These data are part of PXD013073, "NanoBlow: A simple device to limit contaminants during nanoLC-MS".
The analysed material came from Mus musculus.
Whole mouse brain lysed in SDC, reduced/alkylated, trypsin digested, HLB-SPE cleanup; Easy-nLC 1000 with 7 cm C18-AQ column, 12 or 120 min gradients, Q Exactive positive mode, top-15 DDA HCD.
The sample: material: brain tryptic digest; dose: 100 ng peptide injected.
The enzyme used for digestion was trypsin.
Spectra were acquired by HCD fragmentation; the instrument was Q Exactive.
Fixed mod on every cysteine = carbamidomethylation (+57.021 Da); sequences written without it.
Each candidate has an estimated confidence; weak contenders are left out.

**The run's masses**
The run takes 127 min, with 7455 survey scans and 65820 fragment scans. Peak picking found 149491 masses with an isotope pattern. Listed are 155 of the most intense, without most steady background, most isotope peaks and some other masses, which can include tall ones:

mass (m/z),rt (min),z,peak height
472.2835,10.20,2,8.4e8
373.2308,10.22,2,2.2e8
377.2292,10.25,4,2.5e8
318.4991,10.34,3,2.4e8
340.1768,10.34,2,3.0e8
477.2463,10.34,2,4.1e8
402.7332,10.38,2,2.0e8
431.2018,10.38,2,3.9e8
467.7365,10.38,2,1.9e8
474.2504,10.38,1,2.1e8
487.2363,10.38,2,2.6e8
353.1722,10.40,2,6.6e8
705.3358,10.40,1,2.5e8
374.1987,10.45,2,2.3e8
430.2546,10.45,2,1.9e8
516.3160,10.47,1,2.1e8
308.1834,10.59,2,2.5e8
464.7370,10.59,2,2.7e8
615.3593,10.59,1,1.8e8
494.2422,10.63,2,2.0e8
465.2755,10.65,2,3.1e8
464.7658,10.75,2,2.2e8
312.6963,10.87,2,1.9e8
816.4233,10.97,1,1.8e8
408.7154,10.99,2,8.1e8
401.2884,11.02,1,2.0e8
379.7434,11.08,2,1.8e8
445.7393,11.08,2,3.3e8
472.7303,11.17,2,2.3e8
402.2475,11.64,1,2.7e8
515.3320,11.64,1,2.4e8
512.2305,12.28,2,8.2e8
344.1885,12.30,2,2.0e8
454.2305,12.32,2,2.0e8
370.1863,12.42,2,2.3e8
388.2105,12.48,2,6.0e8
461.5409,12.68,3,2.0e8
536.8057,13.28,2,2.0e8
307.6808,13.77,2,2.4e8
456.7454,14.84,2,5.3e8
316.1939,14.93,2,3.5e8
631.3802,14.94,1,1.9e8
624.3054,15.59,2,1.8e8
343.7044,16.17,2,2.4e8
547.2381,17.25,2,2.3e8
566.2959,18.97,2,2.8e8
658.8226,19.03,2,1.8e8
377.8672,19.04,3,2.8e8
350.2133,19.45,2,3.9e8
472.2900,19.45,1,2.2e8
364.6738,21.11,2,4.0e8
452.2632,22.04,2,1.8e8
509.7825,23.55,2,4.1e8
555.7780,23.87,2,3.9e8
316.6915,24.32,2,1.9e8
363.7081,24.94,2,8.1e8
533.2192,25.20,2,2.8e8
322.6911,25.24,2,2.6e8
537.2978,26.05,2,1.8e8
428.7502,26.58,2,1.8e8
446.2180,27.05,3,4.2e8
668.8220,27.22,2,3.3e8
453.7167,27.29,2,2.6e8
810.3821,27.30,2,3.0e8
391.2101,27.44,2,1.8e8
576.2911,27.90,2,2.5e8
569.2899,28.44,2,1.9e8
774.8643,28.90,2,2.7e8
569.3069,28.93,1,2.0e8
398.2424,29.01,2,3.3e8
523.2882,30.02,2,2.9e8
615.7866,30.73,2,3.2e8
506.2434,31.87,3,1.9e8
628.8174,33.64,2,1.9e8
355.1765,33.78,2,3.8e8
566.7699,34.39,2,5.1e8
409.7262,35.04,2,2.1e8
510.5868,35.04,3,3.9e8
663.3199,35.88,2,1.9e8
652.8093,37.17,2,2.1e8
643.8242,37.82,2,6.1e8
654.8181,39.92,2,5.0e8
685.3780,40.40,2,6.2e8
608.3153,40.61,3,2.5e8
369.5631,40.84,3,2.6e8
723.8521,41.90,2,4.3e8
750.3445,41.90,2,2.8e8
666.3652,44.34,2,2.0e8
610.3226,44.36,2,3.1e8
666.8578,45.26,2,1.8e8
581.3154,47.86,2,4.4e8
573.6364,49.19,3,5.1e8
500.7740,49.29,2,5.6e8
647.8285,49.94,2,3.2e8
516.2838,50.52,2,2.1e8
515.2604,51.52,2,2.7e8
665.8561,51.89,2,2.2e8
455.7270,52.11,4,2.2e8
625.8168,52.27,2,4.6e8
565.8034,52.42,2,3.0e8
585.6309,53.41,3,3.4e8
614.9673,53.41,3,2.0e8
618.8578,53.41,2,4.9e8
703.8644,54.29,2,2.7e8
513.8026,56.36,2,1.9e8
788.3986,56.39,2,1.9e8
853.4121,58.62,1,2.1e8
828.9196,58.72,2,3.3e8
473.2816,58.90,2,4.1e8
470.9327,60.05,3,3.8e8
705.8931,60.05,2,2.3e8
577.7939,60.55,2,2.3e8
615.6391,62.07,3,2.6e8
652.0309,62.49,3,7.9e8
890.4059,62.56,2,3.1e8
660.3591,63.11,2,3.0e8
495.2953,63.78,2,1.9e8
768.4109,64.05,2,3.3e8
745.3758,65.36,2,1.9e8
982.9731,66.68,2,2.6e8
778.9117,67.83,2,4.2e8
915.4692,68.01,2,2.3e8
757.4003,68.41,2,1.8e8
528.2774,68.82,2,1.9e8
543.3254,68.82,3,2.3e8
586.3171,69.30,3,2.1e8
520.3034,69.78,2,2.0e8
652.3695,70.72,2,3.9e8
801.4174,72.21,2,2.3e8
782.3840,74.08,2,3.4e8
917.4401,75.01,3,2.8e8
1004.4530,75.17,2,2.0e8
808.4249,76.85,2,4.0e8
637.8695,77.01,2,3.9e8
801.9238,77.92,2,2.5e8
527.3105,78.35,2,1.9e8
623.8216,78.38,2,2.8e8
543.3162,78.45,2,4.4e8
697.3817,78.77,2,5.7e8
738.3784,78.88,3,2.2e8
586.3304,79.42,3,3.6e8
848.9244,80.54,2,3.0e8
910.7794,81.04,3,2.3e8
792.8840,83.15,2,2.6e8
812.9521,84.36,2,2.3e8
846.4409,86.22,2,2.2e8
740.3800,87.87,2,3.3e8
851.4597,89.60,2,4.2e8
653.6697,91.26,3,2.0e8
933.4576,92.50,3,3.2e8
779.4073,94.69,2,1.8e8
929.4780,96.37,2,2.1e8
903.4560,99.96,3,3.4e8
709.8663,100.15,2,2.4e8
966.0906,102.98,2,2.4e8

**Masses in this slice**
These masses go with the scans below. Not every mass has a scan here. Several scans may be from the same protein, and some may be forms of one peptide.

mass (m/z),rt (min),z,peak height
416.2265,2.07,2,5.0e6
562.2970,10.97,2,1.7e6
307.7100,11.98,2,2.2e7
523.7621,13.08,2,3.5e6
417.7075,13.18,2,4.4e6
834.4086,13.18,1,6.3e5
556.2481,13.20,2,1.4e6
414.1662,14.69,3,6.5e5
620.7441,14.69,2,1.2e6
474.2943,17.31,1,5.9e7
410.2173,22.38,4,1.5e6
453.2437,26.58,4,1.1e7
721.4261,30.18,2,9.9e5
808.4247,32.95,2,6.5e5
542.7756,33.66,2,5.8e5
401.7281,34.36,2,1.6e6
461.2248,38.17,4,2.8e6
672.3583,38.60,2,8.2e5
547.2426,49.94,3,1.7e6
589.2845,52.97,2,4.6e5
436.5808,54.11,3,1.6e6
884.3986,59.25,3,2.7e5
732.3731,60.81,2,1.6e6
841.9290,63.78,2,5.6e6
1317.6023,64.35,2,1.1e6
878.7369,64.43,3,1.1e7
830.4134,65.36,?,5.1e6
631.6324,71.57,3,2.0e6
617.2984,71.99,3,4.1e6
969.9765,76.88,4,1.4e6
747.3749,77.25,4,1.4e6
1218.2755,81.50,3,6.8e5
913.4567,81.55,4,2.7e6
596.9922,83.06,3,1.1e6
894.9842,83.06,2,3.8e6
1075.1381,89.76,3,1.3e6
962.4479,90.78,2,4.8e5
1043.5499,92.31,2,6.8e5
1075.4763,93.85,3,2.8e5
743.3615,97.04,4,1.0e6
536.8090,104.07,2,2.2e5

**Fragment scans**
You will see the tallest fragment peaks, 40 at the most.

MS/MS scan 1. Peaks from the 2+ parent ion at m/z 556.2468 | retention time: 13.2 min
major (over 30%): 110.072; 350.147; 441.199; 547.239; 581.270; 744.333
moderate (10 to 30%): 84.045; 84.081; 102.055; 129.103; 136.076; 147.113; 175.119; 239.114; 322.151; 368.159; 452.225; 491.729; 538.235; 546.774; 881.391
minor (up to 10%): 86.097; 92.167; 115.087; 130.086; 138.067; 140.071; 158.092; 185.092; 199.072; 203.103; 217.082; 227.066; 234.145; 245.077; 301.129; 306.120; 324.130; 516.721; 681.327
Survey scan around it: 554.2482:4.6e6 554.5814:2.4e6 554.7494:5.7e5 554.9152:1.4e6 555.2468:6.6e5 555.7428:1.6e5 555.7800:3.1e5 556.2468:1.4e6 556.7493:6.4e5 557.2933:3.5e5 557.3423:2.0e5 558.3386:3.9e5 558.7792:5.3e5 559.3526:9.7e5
Best candidate: ETHYENYR - 99%
Source protein: Septin-4 (Septin4, P28661)
Interpreted peaks: 84.045 is imm(E-H2O), 102.055 is a1, 110.072 is imm(H), 136.076 is imm(Y), 158.092 is y1-NH3, 175.119 is y1, 203.103 is a2, 239.114 is internal TH, 301.129 is internal HY, 350.147 is b3-H2O, 368.159 is b3, 441.199 is y6(2+), 452.225 is y3, 491.729 is y7(2+), 547.239 is parent-H2O(2+), 581.270 is y4, 744.333 is y5, 881.391 is y6

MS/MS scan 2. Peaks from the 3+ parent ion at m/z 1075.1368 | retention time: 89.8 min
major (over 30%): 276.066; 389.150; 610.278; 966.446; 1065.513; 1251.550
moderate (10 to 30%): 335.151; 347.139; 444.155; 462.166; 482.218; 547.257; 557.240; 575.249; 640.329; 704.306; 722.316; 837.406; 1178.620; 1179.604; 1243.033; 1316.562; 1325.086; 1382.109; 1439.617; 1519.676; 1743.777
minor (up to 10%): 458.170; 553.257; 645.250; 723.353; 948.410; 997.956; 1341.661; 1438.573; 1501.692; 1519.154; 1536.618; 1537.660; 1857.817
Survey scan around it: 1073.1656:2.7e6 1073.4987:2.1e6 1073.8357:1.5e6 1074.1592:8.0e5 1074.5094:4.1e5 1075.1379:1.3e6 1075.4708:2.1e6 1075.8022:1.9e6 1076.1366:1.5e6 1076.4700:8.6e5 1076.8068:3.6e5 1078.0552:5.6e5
Best candidate: SVCDLFPSYCHNGGQCYLVENIGAFCR - 99%
Source protein: Chondroitin sulfate proteoglycan 5 (Cspg5, Q71M36)
Interpreted peaks: 276.066 is internal CD, 335.151 is y2, 347.139 is b3, 389.150 is internal CDL, 444.155 is b4-H2O, 462.166 is b4, 482.218 is y3, 547.257 is a5, 553.257 is y4, 557.240 is b5-H2O, 575.249 is b5, 610.278 is y5, 645.250 is internal PSYCH, 704.306 is b6-H2O, 722.316 is b6, 723.353 is y6, 837.406 is y7, 966.446 is y8, 997.956 is y17(2+), 1065.513 is y9, 1178.620 is y10, 1243.033 is y21-NH3(2+), 1251.550 is y21(2+), 1316.562 is y22-NH3(2+), 1325.086 is y22(2+), 1341.661 is y11, 1501.692 is y12, 1519.154 is y25(2+), 1743.777 is y15, 1857.817 is y16

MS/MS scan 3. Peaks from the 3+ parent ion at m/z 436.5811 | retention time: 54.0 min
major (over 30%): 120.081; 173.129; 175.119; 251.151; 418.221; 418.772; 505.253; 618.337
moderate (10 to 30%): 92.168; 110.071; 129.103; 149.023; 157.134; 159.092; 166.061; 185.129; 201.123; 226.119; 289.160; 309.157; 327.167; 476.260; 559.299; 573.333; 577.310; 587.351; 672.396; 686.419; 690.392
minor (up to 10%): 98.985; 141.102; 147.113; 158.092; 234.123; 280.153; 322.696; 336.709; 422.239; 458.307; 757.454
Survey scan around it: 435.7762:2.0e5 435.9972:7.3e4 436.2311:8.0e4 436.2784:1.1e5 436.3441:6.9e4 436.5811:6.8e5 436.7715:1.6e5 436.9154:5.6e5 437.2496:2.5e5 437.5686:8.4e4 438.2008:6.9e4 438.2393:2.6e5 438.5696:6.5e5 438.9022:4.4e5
Best candidate: IHPQTIISGWR - 99%
Source protein: T-complex protein 1 subunit beta (Cct2, P80314)
Interpreted peaks: 110.071 is imm(H), 158.092 is y1-NH3, 159.092 is imm(W), 173.129 is internal IS-CO, 175.119 is y1, 201.123 is internal IS, 226.119 is internal PQ, 251.151 is b2, 280.153 is b5-H2O(2+), 289.160 is b5(2+), 309.157 is internal PQT-H2O, 327.167 is internal PQT, 418.221 is y3, 476.260 is b4, 505.253 is y4, 559.299 is b5-H2O, 577.310 is b5, 618.337 is y5, 690.392 is b6

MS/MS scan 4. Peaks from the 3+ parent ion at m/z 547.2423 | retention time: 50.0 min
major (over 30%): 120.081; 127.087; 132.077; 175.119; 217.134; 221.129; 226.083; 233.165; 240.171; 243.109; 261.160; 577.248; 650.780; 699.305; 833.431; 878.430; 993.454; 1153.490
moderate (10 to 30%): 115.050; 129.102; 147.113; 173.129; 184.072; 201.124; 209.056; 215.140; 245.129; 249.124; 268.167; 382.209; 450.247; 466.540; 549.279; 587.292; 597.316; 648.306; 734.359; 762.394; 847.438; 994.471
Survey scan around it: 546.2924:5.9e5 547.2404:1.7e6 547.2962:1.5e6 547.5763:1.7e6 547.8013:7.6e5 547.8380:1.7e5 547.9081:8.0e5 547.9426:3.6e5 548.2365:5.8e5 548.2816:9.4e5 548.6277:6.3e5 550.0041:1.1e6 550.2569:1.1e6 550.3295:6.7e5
Best candidate: NQPFCDGSHFFQR - 99%
Source protein: CDGSH iron-sulfur domain-containing protein 3, mitochondrial (Cisd3, B1AR13)
Interpreted peaks: 120.081 is imm(F), 175.119 is y1, 226.083 is b2-NH3, 243.109 is b2, 450.247 is y3, 466.540 is y11(3+), 577.248 is y9(2+), 597.316 is y4, 650.780 is y10(2+), 699.305 is y11(2+), 878.430 is y7, 993.454 is y8, 1153.490 is y9

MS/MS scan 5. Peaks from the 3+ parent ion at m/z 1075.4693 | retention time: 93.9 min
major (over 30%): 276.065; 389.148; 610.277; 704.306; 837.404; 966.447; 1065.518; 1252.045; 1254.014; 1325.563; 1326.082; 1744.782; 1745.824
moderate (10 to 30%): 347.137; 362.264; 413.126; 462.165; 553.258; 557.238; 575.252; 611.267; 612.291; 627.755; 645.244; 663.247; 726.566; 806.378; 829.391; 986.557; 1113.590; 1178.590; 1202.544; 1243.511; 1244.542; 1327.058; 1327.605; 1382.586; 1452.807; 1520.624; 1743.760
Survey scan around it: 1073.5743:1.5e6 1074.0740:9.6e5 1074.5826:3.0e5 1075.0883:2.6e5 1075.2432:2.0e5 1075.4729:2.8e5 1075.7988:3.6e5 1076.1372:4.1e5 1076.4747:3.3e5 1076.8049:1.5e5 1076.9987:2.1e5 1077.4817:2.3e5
Best candidate: SVCDLFPSYCHNGGQ[+0.9840]CYLVENIGAFCR - 45%; alternatively SVCDLFPSYCHN[+0.9840]GGQCYLVENIGAFCR - 40%; alternatively none of these - 15%
Positional isomers that this scan does not fully resolve.
Source protein: Chondroitin sulfate proteoglycan 5 (Cspg5, Q71M36)
Interpreted peaks, taking the likeliest candidate: 276.065 is internal CD, 347.137 is b3, 389.148 is internal CDL, 462.165 is b4, 553.258 is y4, 557.238 is b5-H2O, 575.252 is b5, 610.277 is y5, 645.244 is internal PSYCH, 704.306 is b6-H2O, 837.404 is y7, 966.447 is y8, 1065.518 is y9, 1178.590 is y10, 1243.511 is y21-NH3(2+), 1252.045 is y21(2+), 1325.563 is y22(2+), 1744.782 is y15

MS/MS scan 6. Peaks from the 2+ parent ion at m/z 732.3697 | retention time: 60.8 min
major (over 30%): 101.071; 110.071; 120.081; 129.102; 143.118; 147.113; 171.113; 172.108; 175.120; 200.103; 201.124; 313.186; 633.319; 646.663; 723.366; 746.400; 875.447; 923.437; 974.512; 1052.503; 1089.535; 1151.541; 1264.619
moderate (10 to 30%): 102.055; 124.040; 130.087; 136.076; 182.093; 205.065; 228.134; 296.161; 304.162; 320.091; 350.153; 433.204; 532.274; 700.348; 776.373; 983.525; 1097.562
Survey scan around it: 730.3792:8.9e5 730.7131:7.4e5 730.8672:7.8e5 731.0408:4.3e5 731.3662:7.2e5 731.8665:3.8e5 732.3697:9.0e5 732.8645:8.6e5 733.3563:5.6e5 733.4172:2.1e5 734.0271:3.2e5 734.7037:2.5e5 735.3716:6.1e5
Best candidate: QALVEFENIDSAK - 99%
Source protein: Heterogeneous nuclear ribonucleoprotein L-like (Hnrnpll, Q921F4)
Interpreted peaks: 101.071 is a1, 102.055 is imm(E), 120.081 is imm(F), 129.102 is y1-H2O, 130.087 is y1-NH3, 147.113 is y1, 172.108 is a2, 182.093 is b2-H2O, 200.103 is b2, 201.124 is y2-NH3, 228.134 is internal NI, 296.161 is b3-NH3, 313.186 is b3, 723.366 is parent-H2O(2+), 776.373 is y7, 923.437 is y8, 1052.503 is y9, 1151.541 is y10, 1264.619 is y11

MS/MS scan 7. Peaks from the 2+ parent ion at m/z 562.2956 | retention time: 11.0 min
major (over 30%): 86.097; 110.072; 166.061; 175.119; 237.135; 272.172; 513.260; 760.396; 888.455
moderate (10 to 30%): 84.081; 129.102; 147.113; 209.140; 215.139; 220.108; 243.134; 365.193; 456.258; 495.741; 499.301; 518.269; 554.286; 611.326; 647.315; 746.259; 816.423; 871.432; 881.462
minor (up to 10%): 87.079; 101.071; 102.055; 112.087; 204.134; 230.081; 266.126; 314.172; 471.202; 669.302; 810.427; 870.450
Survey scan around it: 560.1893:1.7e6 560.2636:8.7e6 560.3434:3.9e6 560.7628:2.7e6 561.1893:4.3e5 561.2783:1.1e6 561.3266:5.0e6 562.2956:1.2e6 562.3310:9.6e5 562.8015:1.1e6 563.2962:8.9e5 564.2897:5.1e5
Best candidate: LEAAQAQAHGK - 99%
Source protein: Rho guanine nucleotide exchange factor 33 (Arhgef33, Q8BW86)
Interpreted peaks: 84.081 is imm(K-NH3), 86.097 is imm(L/I), 101.071 is imm(Q), 102.055 is imm(E), 110.072 is imm(H), 129.102 is y1-H2O, 147.113 is y1, 204.134 is y2, 215.139 is a2, 243.134 is b2, 266.126 is internal AHG, 314.172 is b3, 513.260 is b5, 611.326 is y6, 810.427 is y8, 881.462 is y9

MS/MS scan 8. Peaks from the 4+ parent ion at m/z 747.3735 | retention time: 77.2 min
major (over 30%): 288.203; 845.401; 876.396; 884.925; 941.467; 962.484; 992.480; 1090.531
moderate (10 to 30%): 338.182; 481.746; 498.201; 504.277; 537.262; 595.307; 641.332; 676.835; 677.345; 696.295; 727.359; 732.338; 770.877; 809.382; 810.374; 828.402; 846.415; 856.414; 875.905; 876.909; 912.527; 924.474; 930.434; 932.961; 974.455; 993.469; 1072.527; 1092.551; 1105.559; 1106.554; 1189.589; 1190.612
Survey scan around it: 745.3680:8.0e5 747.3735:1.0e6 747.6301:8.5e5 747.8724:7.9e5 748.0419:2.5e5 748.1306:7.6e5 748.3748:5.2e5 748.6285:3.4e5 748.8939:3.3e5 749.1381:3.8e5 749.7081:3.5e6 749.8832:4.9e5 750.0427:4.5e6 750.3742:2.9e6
Best candidate: EPYSGPTLFLLGGNSTYVQPSHHSEIR - 99%
Source protein: sn-1-specific diacylglycerol lipase ABHD11 (Abhd11, Q8K4F5)
Interpreted peaks: 288.203 is y2, 481.746 is y8(2+), 504.277 is y4, 537.262 is y9-NH3(2+), 595.307 is y10(2+), 641.332 is y5, 676.835 is y11(2+), 727.359 is y12(2+), 770.877 is y13(2+), 828.402 is b23(3+), 845.401 is b8, 856.414 is y15(2+), 875.905 is y16-H2O(2+), 876.396 is y16-NH3(2+), 884.925 is y16(2+), 932.961 is y17-NH3(2+), 941.467 is y17(2+), 962.484 is y8, 974.455 is b9-H2O, 992.480 is b9, 1072.527 is y9-H2O, 1090.531 is y9, 1105.559 is b10, 1106.554 is b10 iso1, 1189.589 is y10

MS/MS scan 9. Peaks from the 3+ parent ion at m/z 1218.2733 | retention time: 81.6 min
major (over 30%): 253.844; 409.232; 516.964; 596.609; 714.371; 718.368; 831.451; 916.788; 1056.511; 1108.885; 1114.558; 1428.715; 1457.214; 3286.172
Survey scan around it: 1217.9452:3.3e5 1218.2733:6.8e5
Best candidate: DVNPSILFSSQQEHQDTLALGGQAPADLPPDHPR picked at isotope +2 - 20%; alternatively DVNPSILFSSQQ[+0.9840]EHQDTLALGGQAPADLPPDHPR picked at isotope +1 - 10%; alternatively DVNPSILFSSQQEHQ[+0.9840]DTLALGGQAPADLPPDHPR picked at isotope +1 - 5%; alternatively DVNPSILFSSQ[+0.9840]QEHQDTLALGGQAPADLPPDHPR picked at isotope +1 - 5%; alternatively none of these - 60%
The 1 Da shift has two readings: isotope or deamidation.
Source protein: Auxilin (Dnajc6, Q80TZ3), if the peptide is right
Interpreted peaks, taking the likeliest candidate: 409.232 is y3, 718.368 is y6, 831.451 is y7, 1114.558 is y10

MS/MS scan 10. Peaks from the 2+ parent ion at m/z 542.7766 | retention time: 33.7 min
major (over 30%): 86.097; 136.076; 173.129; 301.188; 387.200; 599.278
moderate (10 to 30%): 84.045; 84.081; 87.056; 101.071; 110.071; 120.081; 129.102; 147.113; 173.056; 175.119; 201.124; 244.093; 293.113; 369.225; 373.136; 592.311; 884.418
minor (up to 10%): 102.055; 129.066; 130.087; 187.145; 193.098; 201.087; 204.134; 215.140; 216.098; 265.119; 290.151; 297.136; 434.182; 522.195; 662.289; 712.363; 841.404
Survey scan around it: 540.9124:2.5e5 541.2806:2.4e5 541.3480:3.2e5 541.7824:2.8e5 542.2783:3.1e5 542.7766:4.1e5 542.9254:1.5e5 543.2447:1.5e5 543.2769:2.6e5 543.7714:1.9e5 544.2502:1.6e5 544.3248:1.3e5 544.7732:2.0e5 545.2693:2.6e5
Best candidate: SIYEYQPGK - 99%
Source protein: Sorbin and SH3 domain-containing protein 1 (Sorbs1, Q62417)
Interpreted peaks: 84.045 is imm(E-H2O), 84.081 is imm(K-NH3), 86.097 is imm(L/I), 101.071 is imm(Q), 102.055 is imm(E), 129.102 is y1-H2O, 130.087 is y1-NH3, 136.076 is imm(Y), 147.113 is y1, 173.129 is a2, 201.124 is b2, 204.134 is y2, 265.119 is internal YE-CO, 293.113 is internal YE, 301.188 is y3, 592.311 is y5, 884.418 is y7
Likely co-fragmented peptide: DGAELPDPDR, 2+, precursor 542.75. Ions: 173.056 is b2, 175.119 is y1, 244.093 is b3, 373.136 is b4, 387.200 is y3, 599.278 is y5, 712.363 is y6, 841.404 is y7

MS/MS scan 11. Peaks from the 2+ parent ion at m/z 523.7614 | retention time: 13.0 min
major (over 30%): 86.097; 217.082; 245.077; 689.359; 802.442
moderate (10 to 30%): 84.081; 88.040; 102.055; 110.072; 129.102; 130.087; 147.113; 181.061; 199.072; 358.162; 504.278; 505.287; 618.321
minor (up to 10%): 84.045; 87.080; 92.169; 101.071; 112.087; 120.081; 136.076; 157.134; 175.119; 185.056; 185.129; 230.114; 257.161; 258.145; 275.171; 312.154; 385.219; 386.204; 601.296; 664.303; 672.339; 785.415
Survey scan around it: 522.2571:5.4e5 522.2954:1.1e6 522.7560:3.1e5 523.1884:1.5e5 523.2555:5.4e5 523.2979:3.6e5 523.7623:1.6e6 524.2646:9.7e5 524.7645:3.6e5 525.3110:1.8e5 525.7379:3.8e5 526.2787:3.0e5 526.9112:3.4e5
Best candidate: DELANTQQK - 99%
Source protein: Kinesin light chain 1 (Klc1, O88447)
Interpreted peaks: 84.045 is imm(E-H2O), 84.081 is imm(K-NH3), 86.097 is imm(L/I), 88.040 is a1, 101.071 is imm(Q), 102.055 is imm(E), 129.102 is y1-H2O, 130.087 is y1-NH3, 147.113 is y1, 157.134 is internal LA-CO, 185.129 is internal LA, 217.082 is a2, 230.114 is internal TQ, 245.077 is b2, 257.161 is y2-H2O, 258.145 is y2-NH3, 275.171 is y2, 358.162 is b3, 385.219 is y3-H2O, 386.204 is y3-NH3, 504.278 is y4, 601.296 is y5-NH3, 618.321 is y5, 689.359 is y6, 785.415 is y7-NH3, 802.442 is y7

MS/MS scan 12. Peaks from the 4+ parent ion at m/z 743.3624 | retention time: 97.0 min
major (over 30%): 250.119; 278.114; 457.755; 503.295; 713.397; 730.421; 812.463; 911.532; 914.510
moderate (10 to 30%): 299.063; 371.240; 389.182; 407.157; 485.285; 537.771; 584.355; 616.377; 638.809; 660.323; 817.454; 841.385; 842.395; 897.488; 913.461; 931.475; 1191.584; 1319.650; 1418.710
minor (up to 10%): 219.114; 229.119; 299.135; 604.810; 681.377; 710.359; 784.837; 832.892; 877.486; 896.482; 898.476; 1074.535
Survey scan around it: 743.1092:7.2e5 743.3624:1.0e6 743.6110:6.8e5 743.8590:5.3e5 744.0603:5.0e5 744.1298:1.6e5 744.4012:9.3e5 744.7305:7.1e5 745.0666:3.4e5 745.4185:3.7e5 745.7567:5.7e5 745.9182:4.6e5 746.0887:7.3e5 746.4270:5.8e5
Best candidate: NYEFM[+15.9949]WNPHLGYILTCPSNLGTGLR picked at isotope +1 - 90%
Source protein: Creatine kinase B-type (Ckb, Q04447)
Interpreted peaks: 250.119 is a2, 278.114 is b2, 299.135 is internal PSN, 407.157 is b3, 457.755 is y9(2+), 485.285 is y5-H2O, 503.295 is y5, 537.771 is y10(2+), 616.377 is y6, 681.377 is internal PHLGYI, 713.397 is y7-NH3, 730.421 is y7, 784.837 is b12(2+), 817.454 is y8, 841.385 is b13(2+), 897.488 is y9-NH3, 914.510 is y9, 1074.535 is y10
Likely co-fragmented peptide: AFLDFHSLPYQVVEVNPVR, 3+, precursor 744.06. Ions: 219.114 is b2, 371.240 is y3, 584.355 is y5, 812.463 is y7, 911.532 is y8, 1191.584 is b10, 1319.650 is b11, 1418.710 is b12

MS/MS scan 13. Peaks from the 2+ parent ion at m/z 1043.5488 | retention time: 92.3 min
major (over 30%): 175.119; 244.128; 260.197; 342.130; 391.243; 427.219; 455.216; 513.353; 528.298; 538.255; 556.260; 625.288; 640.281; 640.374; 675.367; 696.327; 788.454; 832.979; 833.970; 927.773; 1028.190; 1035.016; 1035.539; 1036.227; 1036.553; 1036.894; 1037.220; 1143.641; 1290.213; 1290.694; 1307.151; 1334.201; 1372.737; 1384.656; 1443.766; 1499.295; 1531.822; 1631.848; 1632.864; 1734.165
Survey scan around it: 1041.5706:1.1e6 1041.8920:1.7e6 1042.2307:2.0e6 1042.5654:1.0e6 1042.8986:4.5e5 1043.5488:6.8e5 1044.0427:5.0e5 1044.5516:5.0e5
Best candidate: [-17.0265]-QTEITSATQNQLLFHMLK - 99%
Source protein: Kinesin-like protein KIF21A (Kif21a, Q9QXL2)
Interpreted peaks: 260.197 is y2, 342.130 is b3, 391.243 is y3, 427.219 is a4, 455.216 is b4, 528.298 is y4, 538.255 is b5-H2O, 556.260 is b5, 625.288 is b6-H2O, 675.367 is y5, 696.327 is b7-H2O, 788.454 is y6, 1035.016 is parent-NH3(2+), 1143.641 is y9, 1372.737 is y11, 1443.766 is y12, 1631.848 is y14, 1632.864 is y14 iso1

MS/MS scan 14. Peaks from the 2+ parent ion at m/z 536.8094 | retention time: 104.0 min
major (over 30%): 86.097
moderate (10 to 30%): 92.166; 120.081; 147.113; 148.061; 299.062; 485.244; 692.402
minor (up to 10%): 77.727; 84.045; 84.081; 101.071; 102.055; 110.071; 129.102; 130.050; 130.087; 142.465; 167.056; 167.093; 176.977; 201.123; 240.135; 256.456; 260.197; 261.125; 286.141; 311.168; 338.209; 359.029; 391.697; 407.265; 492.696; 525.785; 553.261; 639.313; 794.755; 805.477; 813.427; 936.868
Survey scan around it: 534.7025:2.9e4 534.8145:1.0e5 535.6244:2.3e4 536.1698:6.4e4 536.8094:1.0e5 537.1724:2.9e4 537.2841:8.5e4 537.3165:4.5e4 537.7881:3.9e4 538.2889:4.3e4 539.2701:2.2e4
Best candidate: [-17.0265]-QGVLGDLFLK - 99%
Source protein: Rho guanine nucleotide exchange factor 33 (Arhgef33, Q8BW86)
Interpreted peaks: 84.045 is a1, 84.081 is imm(K-NH3), 86.097 is imm(L/I), 101.071 is imm(Q), 120.081 is imm(F), 129.102 is y1-H2O, 130.087 is y1-NH3, 147.113 is y1, 240.135 is a3, 260.197 is y2, 286.141 is internal LGD, 407.265 is y3, 553.261 is b6, 692.402 is y6, 805.477 is y7

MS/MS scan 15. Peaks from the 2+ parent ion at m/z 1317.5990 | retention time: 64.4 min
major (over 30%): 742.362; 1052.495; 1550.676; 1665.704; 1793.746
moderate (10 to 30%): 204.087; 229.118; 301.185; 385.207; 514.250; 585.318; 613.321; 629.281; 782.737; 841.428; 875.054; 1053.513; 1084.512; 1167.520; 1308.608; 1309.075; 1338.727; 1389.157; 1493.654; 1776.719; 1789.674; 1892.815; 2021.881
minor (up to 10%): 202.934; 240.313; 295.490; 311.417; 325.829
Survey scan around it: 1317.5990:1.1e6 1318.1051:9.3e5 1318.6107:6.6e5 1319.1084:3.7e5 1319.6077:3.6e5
Best candidate: ALAEEVEVQDGPNDDGEMFMRPGK - 90%
Source protein: Cytochrome c1, heme protein, mitochondrial (Cyc1, Q9D0M3)
Interpreted peaks: 229.118 is internal EV, 301.185 is y3, 385.207 is b4, 514.250 is b5, 585.318 is a6, 613.321 is b6, 742.362 is b7, 841.428 is b8, 1052.495 is y9, 1084.512 is b10, 1167.520 is y10, 1308.608 is parent-H2O(2+), 1309.075 is parent-NH3(2+), 1493.654 is y13, 1550.676 is y14, 1665.704 is y15, 1776.719 is y16-NH3, 1793.746 is y16, 1892.815 is y17, 2021.881 is y18

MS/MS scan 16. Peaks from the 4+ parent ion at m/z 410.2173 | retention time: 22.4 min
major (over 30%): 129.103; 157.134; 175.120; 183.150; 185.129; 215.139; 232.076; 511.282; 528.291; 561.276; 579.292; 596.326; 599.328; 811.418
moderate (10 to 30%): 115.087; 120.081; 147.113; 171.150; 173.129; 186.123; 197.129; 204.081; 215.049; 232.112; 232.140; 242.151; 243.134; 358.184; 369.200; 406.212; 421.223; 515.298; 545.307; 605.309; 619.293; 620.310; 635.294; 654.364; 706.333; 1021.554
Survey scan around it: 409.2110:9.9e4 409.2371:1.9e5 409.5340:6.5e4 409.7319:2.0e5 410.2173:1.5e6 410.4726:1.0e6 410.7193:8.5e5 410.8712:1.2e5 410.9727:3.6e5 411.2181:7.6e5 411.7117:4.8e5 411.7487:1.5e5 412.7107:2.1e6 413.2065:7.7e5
Best candidate: ACVTGKPISQGGIHGR - 99%
Source protein: Glutamate dehydrogenase 1, mitochondrial (Glud1, P26443)
Interpreted peaks: 175.120 is y1, 204.081 is a2, 232.076 is b2, 232.140 is y2, 369.200 is y3, 406.212 is y8(2+), 511.282 is y10(2+), 596.326 is y6, 654.364 is y13(2+), 811.418 is y8, 1021.554 is y10

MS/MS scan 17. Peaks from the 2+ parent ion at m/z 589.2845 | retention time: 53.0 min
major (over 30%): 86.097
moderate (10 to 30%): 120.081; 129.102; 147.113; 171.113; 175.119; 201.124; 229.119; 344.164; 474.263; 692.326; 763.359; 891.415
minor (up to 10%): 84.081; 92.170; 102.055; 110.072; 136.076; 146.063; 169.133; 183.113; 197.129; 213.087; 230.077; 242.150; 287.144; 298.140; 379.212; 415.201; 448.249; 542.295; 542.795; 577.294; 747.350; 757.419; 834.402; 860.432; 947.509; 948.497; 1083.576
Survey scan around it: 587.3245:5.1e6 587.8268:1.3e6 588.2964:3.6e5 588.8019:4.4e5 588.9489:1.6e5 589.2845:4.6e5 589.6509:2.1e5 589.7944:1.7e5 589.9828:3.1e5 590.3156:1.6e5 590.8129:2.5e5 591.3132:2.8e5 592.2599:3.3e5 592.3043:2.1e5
Best candidate: [+42.0106]-MLGAADESSVR - 99%
Source protein: Kinesin-like protein KIF21A (Kif21a, Q9QXL2)
Interpreted peaks: 86.097 is imm(L/I), 102.055 is imm(E), 146.063 is a1, 171.113 is internal LG, 175.119 is y1, 242.150 is internal LGA, 287.144 is b2, 344.164 is b3, 415.201 is b4, 448.249 is y4, 577.294 is y5, 692.326 is y6, 763.359 is y7, 834.402 is y8, 891.415 is y9

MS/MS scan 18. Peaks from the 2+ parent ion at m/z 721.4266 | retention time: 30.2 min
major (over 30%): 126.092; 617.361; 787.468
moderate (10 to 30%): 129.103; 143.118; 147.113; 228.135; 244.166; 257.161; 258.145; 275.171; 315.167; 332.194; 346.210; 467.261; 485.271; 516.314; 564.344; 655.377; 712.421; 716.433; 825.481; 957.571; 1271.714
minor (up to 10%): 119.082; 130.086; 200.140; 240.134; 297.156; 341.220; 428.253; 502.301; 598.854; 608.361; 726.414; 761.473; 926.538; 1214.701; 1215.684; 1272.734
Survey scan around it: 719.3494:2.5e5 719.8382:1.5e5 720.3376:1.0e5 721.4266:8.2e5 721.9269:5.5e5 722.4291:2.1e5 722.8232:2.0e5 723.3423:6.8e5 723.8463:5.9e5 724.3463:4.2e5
Best candidate: AKDIINAARASLAK - 90%
Source protein: Selenocysteine lyase (Scly, Q9JLI6)
Interpreted peaks: 129.103 is y1-H2O, 130.086 is y1-NH3, 147.113 is y1, 200.140 is b2, 297.156 is b3-H2O, 315.167 is b3, 341.220 is internal IIN, 428.253 is b4, 564.344 is y11(2+), 655.377 is b6, 712.421 is parent-H2O(2+), 716.433 is y7, 726.414 is b7, 787.468 is y8

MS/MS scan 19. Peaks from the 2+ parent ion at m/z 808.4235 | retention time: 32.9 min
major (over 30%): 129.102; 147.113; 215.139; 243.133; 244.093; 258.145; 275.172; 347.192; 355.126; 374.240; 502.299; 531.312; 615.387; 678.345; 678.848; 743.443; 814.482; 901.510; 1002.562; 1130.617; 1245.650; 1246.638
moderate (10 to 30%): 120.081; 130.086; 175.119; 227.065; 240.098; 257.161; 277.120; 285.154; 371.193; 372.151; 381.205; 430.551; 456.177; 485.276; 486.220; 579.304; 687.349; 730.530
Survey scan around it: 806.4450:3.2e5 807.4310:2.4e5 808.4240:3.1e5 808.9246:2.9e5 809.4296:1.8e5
Best candidate: LEQDQTSAQLQVQK - 99%
Source protein: Dystonin (Dst, Q91ZU6)
Interpreted peaks: 129.102 is y1-H2O, 130.086 is y1-NH3, 147.113 is y1, 215.139 is a2, 243.133 is b2, 244.093 is internal QD, 257.161 is y2-H2O, 258.145 is y2-NH3, 275.172 is y2, 371.193 is b3, 372.151 is internal QDQ, 374.240 is y3, 485.276 is y4-NH3, 486.220 is b4, 502.299 is y4, 615.387 is y5, 678.345 is y12-H2O(2+), 678.848 is y12-NH3(2+), 687.349 is y12(2+), 743.443 is y6, 814.482 is y7, 901.510 is y8, 1002.562 is y9, 1130.617 is y10, 1245.650 is y11

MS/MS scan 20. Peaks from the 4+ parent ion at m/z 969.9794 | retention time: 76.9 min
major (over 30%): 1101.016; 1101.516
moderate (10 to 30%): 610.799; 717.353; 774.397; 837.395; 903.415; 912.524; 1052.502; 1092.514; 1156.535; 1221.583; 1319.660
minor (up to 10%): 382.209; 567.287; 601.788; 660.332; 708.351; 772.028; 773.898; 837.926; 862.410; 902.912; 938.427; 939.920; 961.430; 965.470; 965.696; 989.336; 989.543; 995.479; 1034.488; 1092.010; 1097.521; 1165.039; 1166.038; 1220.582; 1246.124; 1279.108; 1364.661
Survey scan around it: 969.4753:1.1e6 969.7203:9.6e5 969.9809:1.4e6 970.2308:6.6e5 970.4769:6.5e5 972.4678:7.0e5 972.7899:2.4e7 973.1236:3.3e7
Best candidate: SPSPTVHASSTPAVNIQPDIAGGWDWHTKPGGFGMGSK picked at isotope +2 - 90%
Source protein: Auxilin (Dnajc6, Q80TZ3)
Interpreted peaks: 382.209 is internal PAVN, 601.788 is b13-H2O(2+), 610.799 is b13(2+), 660.332 is b14(2+), 708.351 is b15-H2O(2+), 717.353 is b15(2+), 773.898 is b16(2+), 774.397 is b16(2+) iso1, 837.395 is y9, 837.926 is b17(2+), 902.912 is y17(2+), 903.415 is y17(2+) iso1, 938.427 is y18(2+), 965.470 is y10, 1034.488 is b11-H2O, 1052.502 is b11, 1092.010 is y21-H2O(2+), 1092.514 is y21-NH3(2+), 1101.016 is y21(2+), 1101.516 is y21(2+) iso1, 1156.535 is y22-NH3(2+), 1165.039 is y22(2+), 1220.582 is b13, 1221.583 is y23(2+), 1319.660 is b14

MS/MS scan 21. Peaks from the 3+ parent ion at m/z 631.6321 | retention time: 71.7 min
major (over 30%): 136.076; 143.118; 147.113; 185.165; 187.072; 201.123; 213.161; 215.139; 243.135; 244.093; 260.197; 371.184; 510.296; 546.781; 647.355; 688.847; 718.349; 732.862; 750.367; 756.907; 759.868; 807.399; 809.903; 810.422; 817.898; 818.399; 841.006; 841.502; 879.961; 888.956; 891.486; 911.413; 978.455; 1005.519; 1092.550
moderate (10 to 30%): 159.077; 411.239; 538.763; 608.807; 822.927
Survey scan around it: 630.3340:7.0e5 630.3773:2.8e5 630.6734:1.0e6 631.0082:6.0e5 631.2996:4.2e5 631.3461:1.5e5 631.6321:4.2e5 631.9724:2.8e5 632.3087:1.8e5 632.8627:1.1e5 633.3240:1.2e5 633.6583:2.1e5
Best candidate: AGEGN[+0.9840]EEISNMIHSYIK - 45%; alternatively AGEGNEEISNMIHSYIK picked at isotope +1 - 40%; alternatively none of these - 15%
The 1 Da shift has two readings: isotope or deamidation.
Source protein: Kinesin-like protein KIF21A (Kif21a, Q9QXL2), if the peptide is right
Interpreted peaks, taking the likeliest candidate: 136.076 is imm(Y), 147.113 is y1, 244.093 is internal GEG, 260.197 is y2, 510.296 is y4, 546.781 is y9(2+), 647.355 is y5, 818.399 is y14(2+), 891.486 is y7, 911.413 is y16(2+), 1005.519 is y8, 1092.550 is y9

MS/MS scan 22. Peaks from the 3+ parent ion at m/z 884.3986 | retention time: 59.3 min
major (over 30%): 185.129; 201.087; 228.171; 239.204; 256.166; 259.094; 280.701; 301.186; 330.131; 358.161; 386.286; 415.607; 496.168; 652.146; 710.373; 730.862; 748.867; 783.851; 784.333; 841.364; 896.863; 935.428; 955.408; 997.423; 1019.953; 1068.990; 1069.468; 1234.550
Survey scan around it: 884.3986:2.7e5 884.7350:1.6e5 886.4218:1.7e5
Best candidate: ALAEEVEVQDGPN[+0.9840]DDGEM[+15.9949]FMRPGK - 25%; alternatively ALAEEVEVQ[+0.9840]DGPNDDGEM[+15.9949]FMRPGK - 10%; alternatively none of these - 65%
Positional isomers that this scan does not fully resolve.
Source protein: Cytochrome c1, heme protein, mitochondrial (Cyc1, Q9D0M3), if the peptide is right
Interpreted peaks, taking the likeliest candidate: 185.129 is b2, 228.171 is a3, 256.166 is b3, 301.186 is y3, 330.131 is internal AEE, 358.161 is internal EEV, 784.333 is y14(2+), 896.863 is y16-H2O(2+), 955.408 is y17(2+), 1069.468 is y19(2+), 1234.550 is y11-CH4SO

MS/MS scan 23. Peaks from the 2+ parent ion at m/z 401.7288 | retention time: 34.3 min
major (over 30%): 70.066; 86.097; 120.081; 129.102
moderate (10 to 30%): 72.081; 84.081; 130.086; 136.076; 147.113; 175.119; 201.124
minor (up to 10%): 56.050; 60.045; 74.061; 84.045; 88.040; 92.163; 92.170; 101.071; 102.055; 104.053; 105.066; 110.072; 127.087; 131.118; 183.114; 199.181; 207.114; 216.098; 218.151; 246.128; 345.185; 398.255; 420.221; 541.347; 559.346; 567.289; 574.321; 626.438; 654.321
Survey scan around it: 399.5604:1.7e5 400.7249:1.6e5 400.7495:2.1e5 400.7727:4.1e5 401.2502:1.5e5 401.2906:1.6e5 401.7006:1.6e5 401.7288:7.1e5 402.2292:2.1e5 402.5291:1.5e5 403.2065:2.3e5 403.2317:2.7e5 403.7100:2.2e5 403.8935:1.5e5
Best candidate: SQVPMIK - 65%; alternatively none of these - 35%
Source protein: TNF receptor-associated factor 3 (Traf3, Q60803), if the peptide is right
Interpreted peaks: 60.045 is a1, 70.066 is imm(P), 72.081 is imm(V), 84.045 is imm(Q-NH3), 84.081 is imm(K-NH3), 86.097 is imm(L/I), 101.071 is imm(Q), 104.053 is imm(M), 129.102 is y1-H2O, 130.086 is y1-NH3, 147.113 is y1, 216.098 is b2

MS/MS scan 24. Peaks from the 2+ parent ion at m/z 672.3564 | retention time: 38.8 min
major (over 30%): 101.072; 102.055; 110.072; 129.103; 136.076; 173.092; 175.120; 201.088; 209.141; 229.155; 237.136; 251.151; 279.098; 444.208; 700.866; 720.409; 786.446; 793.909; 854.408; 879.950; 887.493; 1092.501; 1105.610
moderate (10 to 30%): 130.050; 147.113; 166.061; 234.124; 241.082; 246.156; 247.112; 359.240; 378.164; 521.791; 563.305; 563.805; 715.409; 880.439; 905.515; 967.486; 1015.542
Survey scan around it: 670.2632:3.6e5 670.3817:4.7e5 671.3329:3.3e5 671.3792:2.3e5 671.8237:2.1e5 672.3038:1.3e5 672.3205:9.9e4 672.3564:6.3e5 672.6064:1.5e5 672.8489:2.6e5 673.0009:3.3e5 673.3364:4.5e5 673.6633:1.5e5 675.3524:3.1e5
Best candidate: AEQQTADQLLAR - 99%
Source protein: Laminin subunit gamma-1 (Lamc1, P02468)
Interpreted peaks: 101.072 is imm(Q), 102.055 is imm(E), 173.092 is a2, 175.120 is y1, 201.088 is b2, 246.156 is y2, 359.240 is y3, 563.305 is y10-H2O(2+), 563.805 is y10-H2O(2+) iso1, 715.409 is y6, 786.446 is y7, 887.493 is y8

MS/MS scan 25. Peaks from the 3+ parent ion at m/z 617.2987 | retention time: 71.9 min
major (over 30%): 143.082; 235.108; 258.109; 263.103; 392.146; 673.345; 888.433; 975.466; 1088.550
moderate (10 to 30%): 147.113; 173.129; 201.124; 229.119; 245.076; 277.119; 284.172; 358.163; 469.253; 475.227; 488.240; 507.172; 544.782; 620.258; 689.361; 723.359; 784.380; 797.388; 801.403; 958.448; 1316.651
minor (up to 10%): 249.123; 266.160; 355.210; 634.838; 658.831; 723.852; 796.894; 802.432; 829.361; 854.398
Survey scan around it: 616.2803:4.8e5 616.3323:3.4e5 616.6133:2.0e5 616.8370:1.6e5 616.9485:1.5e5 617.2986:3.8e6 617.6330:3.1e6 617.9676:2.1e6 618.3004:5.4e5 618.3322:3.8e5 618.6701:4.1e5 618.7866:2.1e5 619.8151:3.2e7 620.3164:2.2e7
Best candidate: AADFEDLLSSQGFNAHK - 99%
Source protein: Auxilin (Dnajc6, Q80TZ3)
Interpreted peaks: 143.082 is b2, 147.113 is y1, 173.129 is internal LS-CO, 201.124 is internal LS, 229.119 is internal DL, 235.108 is internal DF-CO, 245.076 is internal ED, 249.123 is internal FE-CO, 258.109 is b3, 263.103 is internal DF, 266.160 is y2-H2O, 277.119 is internal FE, 284.172 is y2, 355.210 is y3, 358.163 is internal EDL, 392.146 is internal DFE, 469.253 is y4, 488.240 is y9(2+), 507.172 is internal DFED, 544.782 is y10(2+), 658.831 is y12(2+), 673.345 is y6, 723.359 is y13(2+), 784.380 is y7-NH3, 796.894 is y14(2+), 797.388 is y14(2+) iso1, 801.403 is y7, 854.398 is y15(2+), 888.433 is y8, 958.448 is y9-NH3, 975.466 is y9, 1088.550 is y10, 1316.651 is y12

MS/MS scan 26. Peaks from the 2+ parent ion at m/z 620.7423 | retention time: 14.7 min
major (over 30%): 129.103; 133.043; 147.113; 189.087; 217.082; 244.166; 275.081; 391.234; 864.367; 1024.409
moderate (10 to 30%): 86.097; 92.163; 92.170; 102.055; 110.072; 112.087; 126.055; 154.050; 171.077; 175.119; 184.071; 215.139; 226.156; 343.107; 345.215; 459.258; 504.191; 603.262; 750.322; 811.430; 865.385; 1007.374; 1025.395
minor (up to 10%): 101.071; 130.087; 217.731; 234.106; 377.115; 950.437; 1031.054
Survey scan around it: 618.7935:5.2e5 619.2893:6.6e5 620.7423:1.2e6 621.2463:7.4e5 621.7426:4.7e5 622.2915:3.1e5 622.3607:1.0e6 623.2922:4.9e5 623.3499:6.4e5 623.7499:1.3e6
Best candidate: SECNMCNTPK - 99%
Source protein: Zinc finger Ran-binding domain-containing protein 2 (Zranb2, Q9R020)
Interpreted peaks: 102.055 is imm(E), 129.103 is y1-H2O, 130.087 is y1-NH3, 133.043 is imm(C(cam)), 147.113 is y1, 189.087 is a2, 217.082 is b2, 226.156 is y2-H2O, 244.166 is y2, 275.081 is internal CN, 345.215 is y3, 377.115 is b3, 459.258 is y4, 504.191 is y8-NH3(2+), 750.322 is y6, 864.367 is y7, 1007.374 is y8-NH3, 1024.409 is y8

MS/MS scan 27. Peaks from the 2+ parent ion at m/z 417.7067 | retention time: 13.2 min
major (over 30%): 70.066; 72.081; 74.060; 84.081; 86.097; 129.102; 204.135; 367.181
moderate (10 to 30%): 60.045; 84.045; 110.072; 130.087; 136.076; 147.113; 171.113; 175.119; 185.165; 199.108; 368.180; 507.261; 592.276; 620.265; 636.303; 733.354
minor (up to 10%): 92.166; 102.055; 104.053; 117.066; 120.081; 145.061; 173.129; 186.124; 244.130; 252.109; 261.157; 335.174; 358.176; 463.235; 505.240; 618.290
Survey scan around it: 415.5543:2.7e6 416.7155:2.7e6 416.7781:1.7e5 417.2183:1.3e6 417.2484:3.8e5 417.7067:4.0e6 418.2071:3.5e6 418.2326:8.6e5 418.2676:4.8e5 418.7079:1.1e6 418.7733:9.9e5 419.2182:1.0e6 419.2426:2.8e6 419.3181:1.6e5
Best candidate: TPETAMGK - 99%
Source protein: Neutral amino acid transporter A (Slc1a4, O35874)
Interpreted peaks: 70.066 is imm(P), 74.060 is a1, 84.045 is imm(E-H2O), 84.081 is imm(K-NH3), 102.055 is imm(E), 104.053 is imm(M), 129.102 is y1-H2O, 130.087 is y1-NH3, 147.113 is y1, 171.113 is a2, 186.124 is y2-H2O, 199.108 is b2, 204.135 is y2, 335.174 is y3, 358.176 is y7-H2O(2+), 367.181 is y7(2+), 507.261 is y5, 618.290 is y6-H2O, 636.303 is y6, 733.354 is y7

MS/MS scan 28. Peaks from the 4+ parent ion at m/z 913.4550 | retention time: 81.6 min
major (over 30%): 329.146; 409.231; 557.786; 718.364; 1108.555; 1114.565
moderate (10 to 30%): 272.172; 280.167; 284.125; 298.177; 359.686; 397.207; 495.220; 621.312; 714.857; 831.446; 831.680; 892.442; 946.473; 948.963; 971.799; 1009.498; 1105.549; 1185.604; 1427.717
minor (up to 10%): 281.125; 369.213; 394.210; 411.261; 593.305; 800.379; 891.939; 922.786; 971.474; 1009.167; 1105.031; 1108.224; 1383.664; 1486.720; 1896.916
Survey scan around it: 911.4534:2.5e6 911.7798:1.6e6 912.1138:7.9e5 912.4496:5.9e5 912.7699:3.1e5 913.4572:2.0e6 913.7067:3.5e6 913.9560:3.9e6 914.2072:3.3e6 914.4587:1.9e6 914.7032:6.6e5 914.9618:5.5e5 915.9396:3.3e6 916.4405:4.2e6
Best candidate: DVNPSILFSSQQEHQDTLALGGQAPADLPPDHPR - 90%
Source protein: Auxilin (Dnajc6, Q80TZ3)
Interpreted peaks: 272.172 is y2, 280.167 is internal PSI-H2O, 284.125 is internal PAD, 298.177 is internal PSI, 329.146 is b3, 359.686 is y6(2+), 397.207 is internal PADL, 409.231 is y3, 411.261 is internal PSIL, 495.220 is b5-H2O, 557.786 is y10(2+), 593.305 is y11(2+), 621.312 is y5, 718.364 is y6, 831.446 is y7, 946.473 is y8, 971.474 is y27(3+), 971.799 is y27(3+) iso1, 1009.167 is y28(3+), 1009.498 is y28(3+) iso1, 1108.224 is y31(3+), 1108.555 is y31(3+) iso1, 1114.565 is y10, 1185.604 is y11, 1427.717 is y14

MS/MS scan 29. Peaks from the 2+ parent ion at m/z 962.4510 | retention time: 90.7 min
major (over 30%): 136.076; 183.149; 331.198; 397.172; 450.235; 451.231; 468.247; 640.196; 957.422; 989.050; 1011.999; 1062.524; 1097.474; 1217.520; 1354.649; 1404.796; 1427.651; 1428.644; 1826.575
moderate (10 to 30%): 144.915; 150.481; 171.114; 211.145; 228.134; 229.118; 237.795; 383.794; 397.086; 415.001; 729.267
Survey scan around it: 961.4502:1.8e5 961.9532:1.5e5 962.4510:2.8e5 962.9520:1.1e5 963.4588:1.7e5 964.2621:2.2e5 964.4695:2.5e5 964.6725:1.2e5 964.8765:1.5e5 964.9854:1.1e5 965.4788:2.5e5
Best candidate: no peptide assigned

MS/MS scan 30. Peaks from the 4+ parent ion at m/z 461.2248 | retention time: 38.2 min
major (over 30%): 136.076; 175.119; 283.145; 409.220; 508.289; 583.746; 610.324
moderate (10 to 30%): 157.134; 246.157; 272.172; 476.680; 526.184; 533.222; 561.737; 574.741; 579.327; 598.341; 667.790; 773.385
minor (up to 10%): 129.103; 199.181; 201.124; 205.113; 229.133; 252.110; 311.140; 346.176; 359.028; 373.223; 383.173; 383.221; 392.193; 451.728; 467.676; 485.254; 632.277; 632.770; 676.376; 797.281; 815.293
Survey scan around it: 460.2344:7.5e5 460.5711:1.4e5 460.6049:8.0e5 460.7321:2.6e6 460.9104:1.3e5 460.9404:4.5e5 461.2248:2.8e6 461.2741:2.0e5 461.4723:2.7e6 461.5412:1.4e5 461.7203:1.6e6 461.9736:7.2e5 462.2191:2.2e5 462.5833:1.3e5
Best candidate: HNNCMASHLTPAVYAR - 99%
Source protein: Creatine kinase U-type, mitochondrial (Ckmt1, P30275)
Interpreted peaks: 136.076 is imm(Y), 175.119 is y1, 205.113 is y3(2+), 229.133 is y2-NH3, 246.157 is y2, 252.110 is b2, 392.193 is y3-NH3, 409.220 is y3, 467.676 is b8-H2O(2+), 476.680 is b8(2+), 508.289 is y4, 526.184 is b4, 533.222 is b9(2+), 574.741 is b10-H2O(2+), 579.327 is y5, 583.746 is b10(2+), 632.277 is b11(2+), 667.790 is b12(2+), 676.376 is y6, 797.281 is b7-H2O, 815.293 is b7

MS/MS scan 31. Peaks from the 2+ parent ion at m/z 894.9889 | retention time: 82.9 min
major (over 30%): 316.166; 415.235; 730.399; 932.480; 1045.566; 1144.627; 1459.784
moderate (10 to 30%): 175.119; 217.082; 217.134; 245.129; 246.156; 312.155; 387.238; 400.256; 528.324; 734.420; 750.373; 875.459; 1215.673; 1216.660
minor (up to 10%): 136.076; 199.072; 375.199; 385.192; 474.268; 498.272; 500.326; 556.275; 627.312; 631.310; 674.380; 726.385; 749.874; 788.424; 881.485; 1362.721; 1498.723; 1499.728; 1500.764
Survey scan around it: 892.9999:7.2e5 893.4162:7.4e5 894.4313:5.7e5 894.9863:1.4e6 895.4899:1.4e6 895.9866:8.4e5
Best candidate: ESIPFAVIGSNTVVEAR - 99%
Source protein: Septin-4 (Septin4, P28661)
Interpreted peaks: 175.119 is y1, 199.072 is b2-H2O, 217.082 is b2, 217.134 is internal PF-CO, 245.129 is internal PF, 246.156 is y2, 312.155 is b3-H2O, 316.166 is internal PFA, 375.199 is y3, 415.235 is internal PFAV, 474.268 is y4, 556.275 is b5-H2O, 627.312 is b6-H2O, 674.380 is y6, 726.385 is b7-H2O, 730.399 is y14(2+), 788.424 is y7, 875.459 is y8, 932.480 is y9, 1045.566 is y10, 1144.627 is y11, 1215.673 is y12, 1459.784 is y14

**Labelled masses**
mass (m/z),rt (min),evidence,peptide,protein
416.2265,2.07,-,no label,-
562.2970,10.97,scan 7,LEAAQAQAHGK,Arhgef33
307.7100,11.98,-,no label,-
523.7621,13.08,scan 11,DELANTQQK,Klc1
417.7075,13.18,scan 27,TPETAMGK,Slc1a4
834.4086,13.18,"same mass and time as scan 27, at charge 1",TPETAMGK,Slc1a4
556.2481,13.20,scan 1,ETHYENYR,Septin4
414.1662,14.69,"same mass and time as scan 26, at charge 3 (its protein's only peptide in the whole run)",SECNMCNTPK,Zranb2 (rests on one peptide)
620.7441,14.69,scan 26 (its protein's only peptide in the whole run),SECNMCNTPK,Zranb2 (rests on one peptide)
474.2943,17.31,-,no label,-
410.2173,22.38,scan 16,ACVTGKPISQGGIHGR,Glud1
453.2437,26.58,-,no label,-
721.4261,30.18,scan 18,AKDIINAARASLAK,Scly
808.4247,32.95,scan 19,LEQDQTSAQLQVQK,Dst
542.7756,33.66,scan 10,SIYEYQPGK,Sorbs1
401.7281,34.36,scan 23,SQVPMIK (uncertain),"Traf3, if the peptide is right"
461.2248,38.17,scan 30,HNNCMASHLTPAVYAR,Ckmt1
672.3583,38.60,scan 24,AEQQTADQLLAR,Lamc1
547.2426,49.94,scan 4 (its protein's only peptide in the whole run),NQPFCDGSHFFQR,Cisd3 (rests on one peptide)
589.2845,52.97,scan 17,[+42.0106]-MLGAADESSVR,Kif21a
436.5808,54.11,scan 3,IHPQTIISGWR,Cct2
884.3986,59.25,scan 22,ALAEEVEVQDGPN[+0.9840]DDGEM[+15.9949]FMRPGK (only a guess),"Cyc1, if the peptide is right"
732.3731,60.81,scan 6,QALVEFENIDSAK,Hnrnpll
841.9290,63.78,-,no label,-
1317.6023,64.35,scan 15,ALAEEVEVQDGPNDDGEMFMRPGK,Cyc1
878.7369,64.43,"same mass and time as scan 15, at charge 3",ALAEEVEVQDGPNDDGEMFMRPGK,Cyc1
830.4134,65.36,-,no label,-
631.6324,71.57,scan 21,AGEGN[+0.9840]EEISNMIHSYIK (only a guess),"Kif21a, if the peptide is right"
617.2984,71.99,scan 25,AADFEDLLSSQGFNAHK,Dnajc6
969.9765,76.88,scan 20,SPSPTVHASSTPAVNIQPDIAGGWDWHTKPGGFGMGSK picked at isotope +2,Dnajc6
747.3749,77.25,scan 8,EPYSGPTLFLLGGNSTYVQPSHHSEIR,Abhd11
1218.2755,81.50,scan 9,DVNPSILFSSQQEHQDTLALGGQAPADLPPDHPR picked at isotope +2 (only a guess),"Dnajc6, if the peptide is right"
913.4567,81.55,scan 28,DVNPSILFSSQQEHQDTLALGGQAPADLPPDHPR,Dnajc6
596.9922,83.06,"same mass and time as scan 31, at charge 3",ESIPFAVIGSNTVVEAR,Septin4
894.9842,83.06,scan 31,ESIPFAVIGSNTVVEAR,Septin4
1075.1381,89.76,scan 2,SVCDLFPSYCHNGGQCYLVENIGAFCR,Cspg5
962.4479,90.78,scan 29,no label,-
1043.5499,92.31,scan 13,[-17.0265]-QTEITSATQNQLLFHMLK,Kif21a
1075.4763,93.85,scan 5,SVCDLFPSYCHNGGQ[+0.9840]CYLVENIGAFCR (site uncertain),Cspg5
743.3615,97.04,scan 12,NYEFM[+15.9949]WNPHLGYILTCPSNLGTGLR picked at isotope +1,Ckb
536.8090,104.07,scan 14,[-17.0265]-QGVLGDLFLK,Arhgef33

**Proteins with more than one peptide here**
- Scans 1 and 31: 2 peptides of Septin-4 (Septin4, P28661). These scans cover residues 340-356 and 401-408 of its 478 residues.
- Scans 7 and 14: 2 peptides of Rho guanine nucleotide exchange factor 33 (Arhgef33, Q8BW86). These scans cover residues 345-354 and 700-710 of its 850 residues.
- Scans 13 and 17: 2 peptides of Kinesin-like protein KIF21A (Kif21a, Q9QXL2). These scans cover residues 1-11 and 1073-1090 of its 1672 residues. Scan 21 may belong here too.
- Scans 20, 25 and 28: 3 peptides of Auxilin (Dnajc6, Q80TZ3). These scans cover residues 410-443, 641-678 and 804-820 of its 938 residues. Scan 9 may belong here too.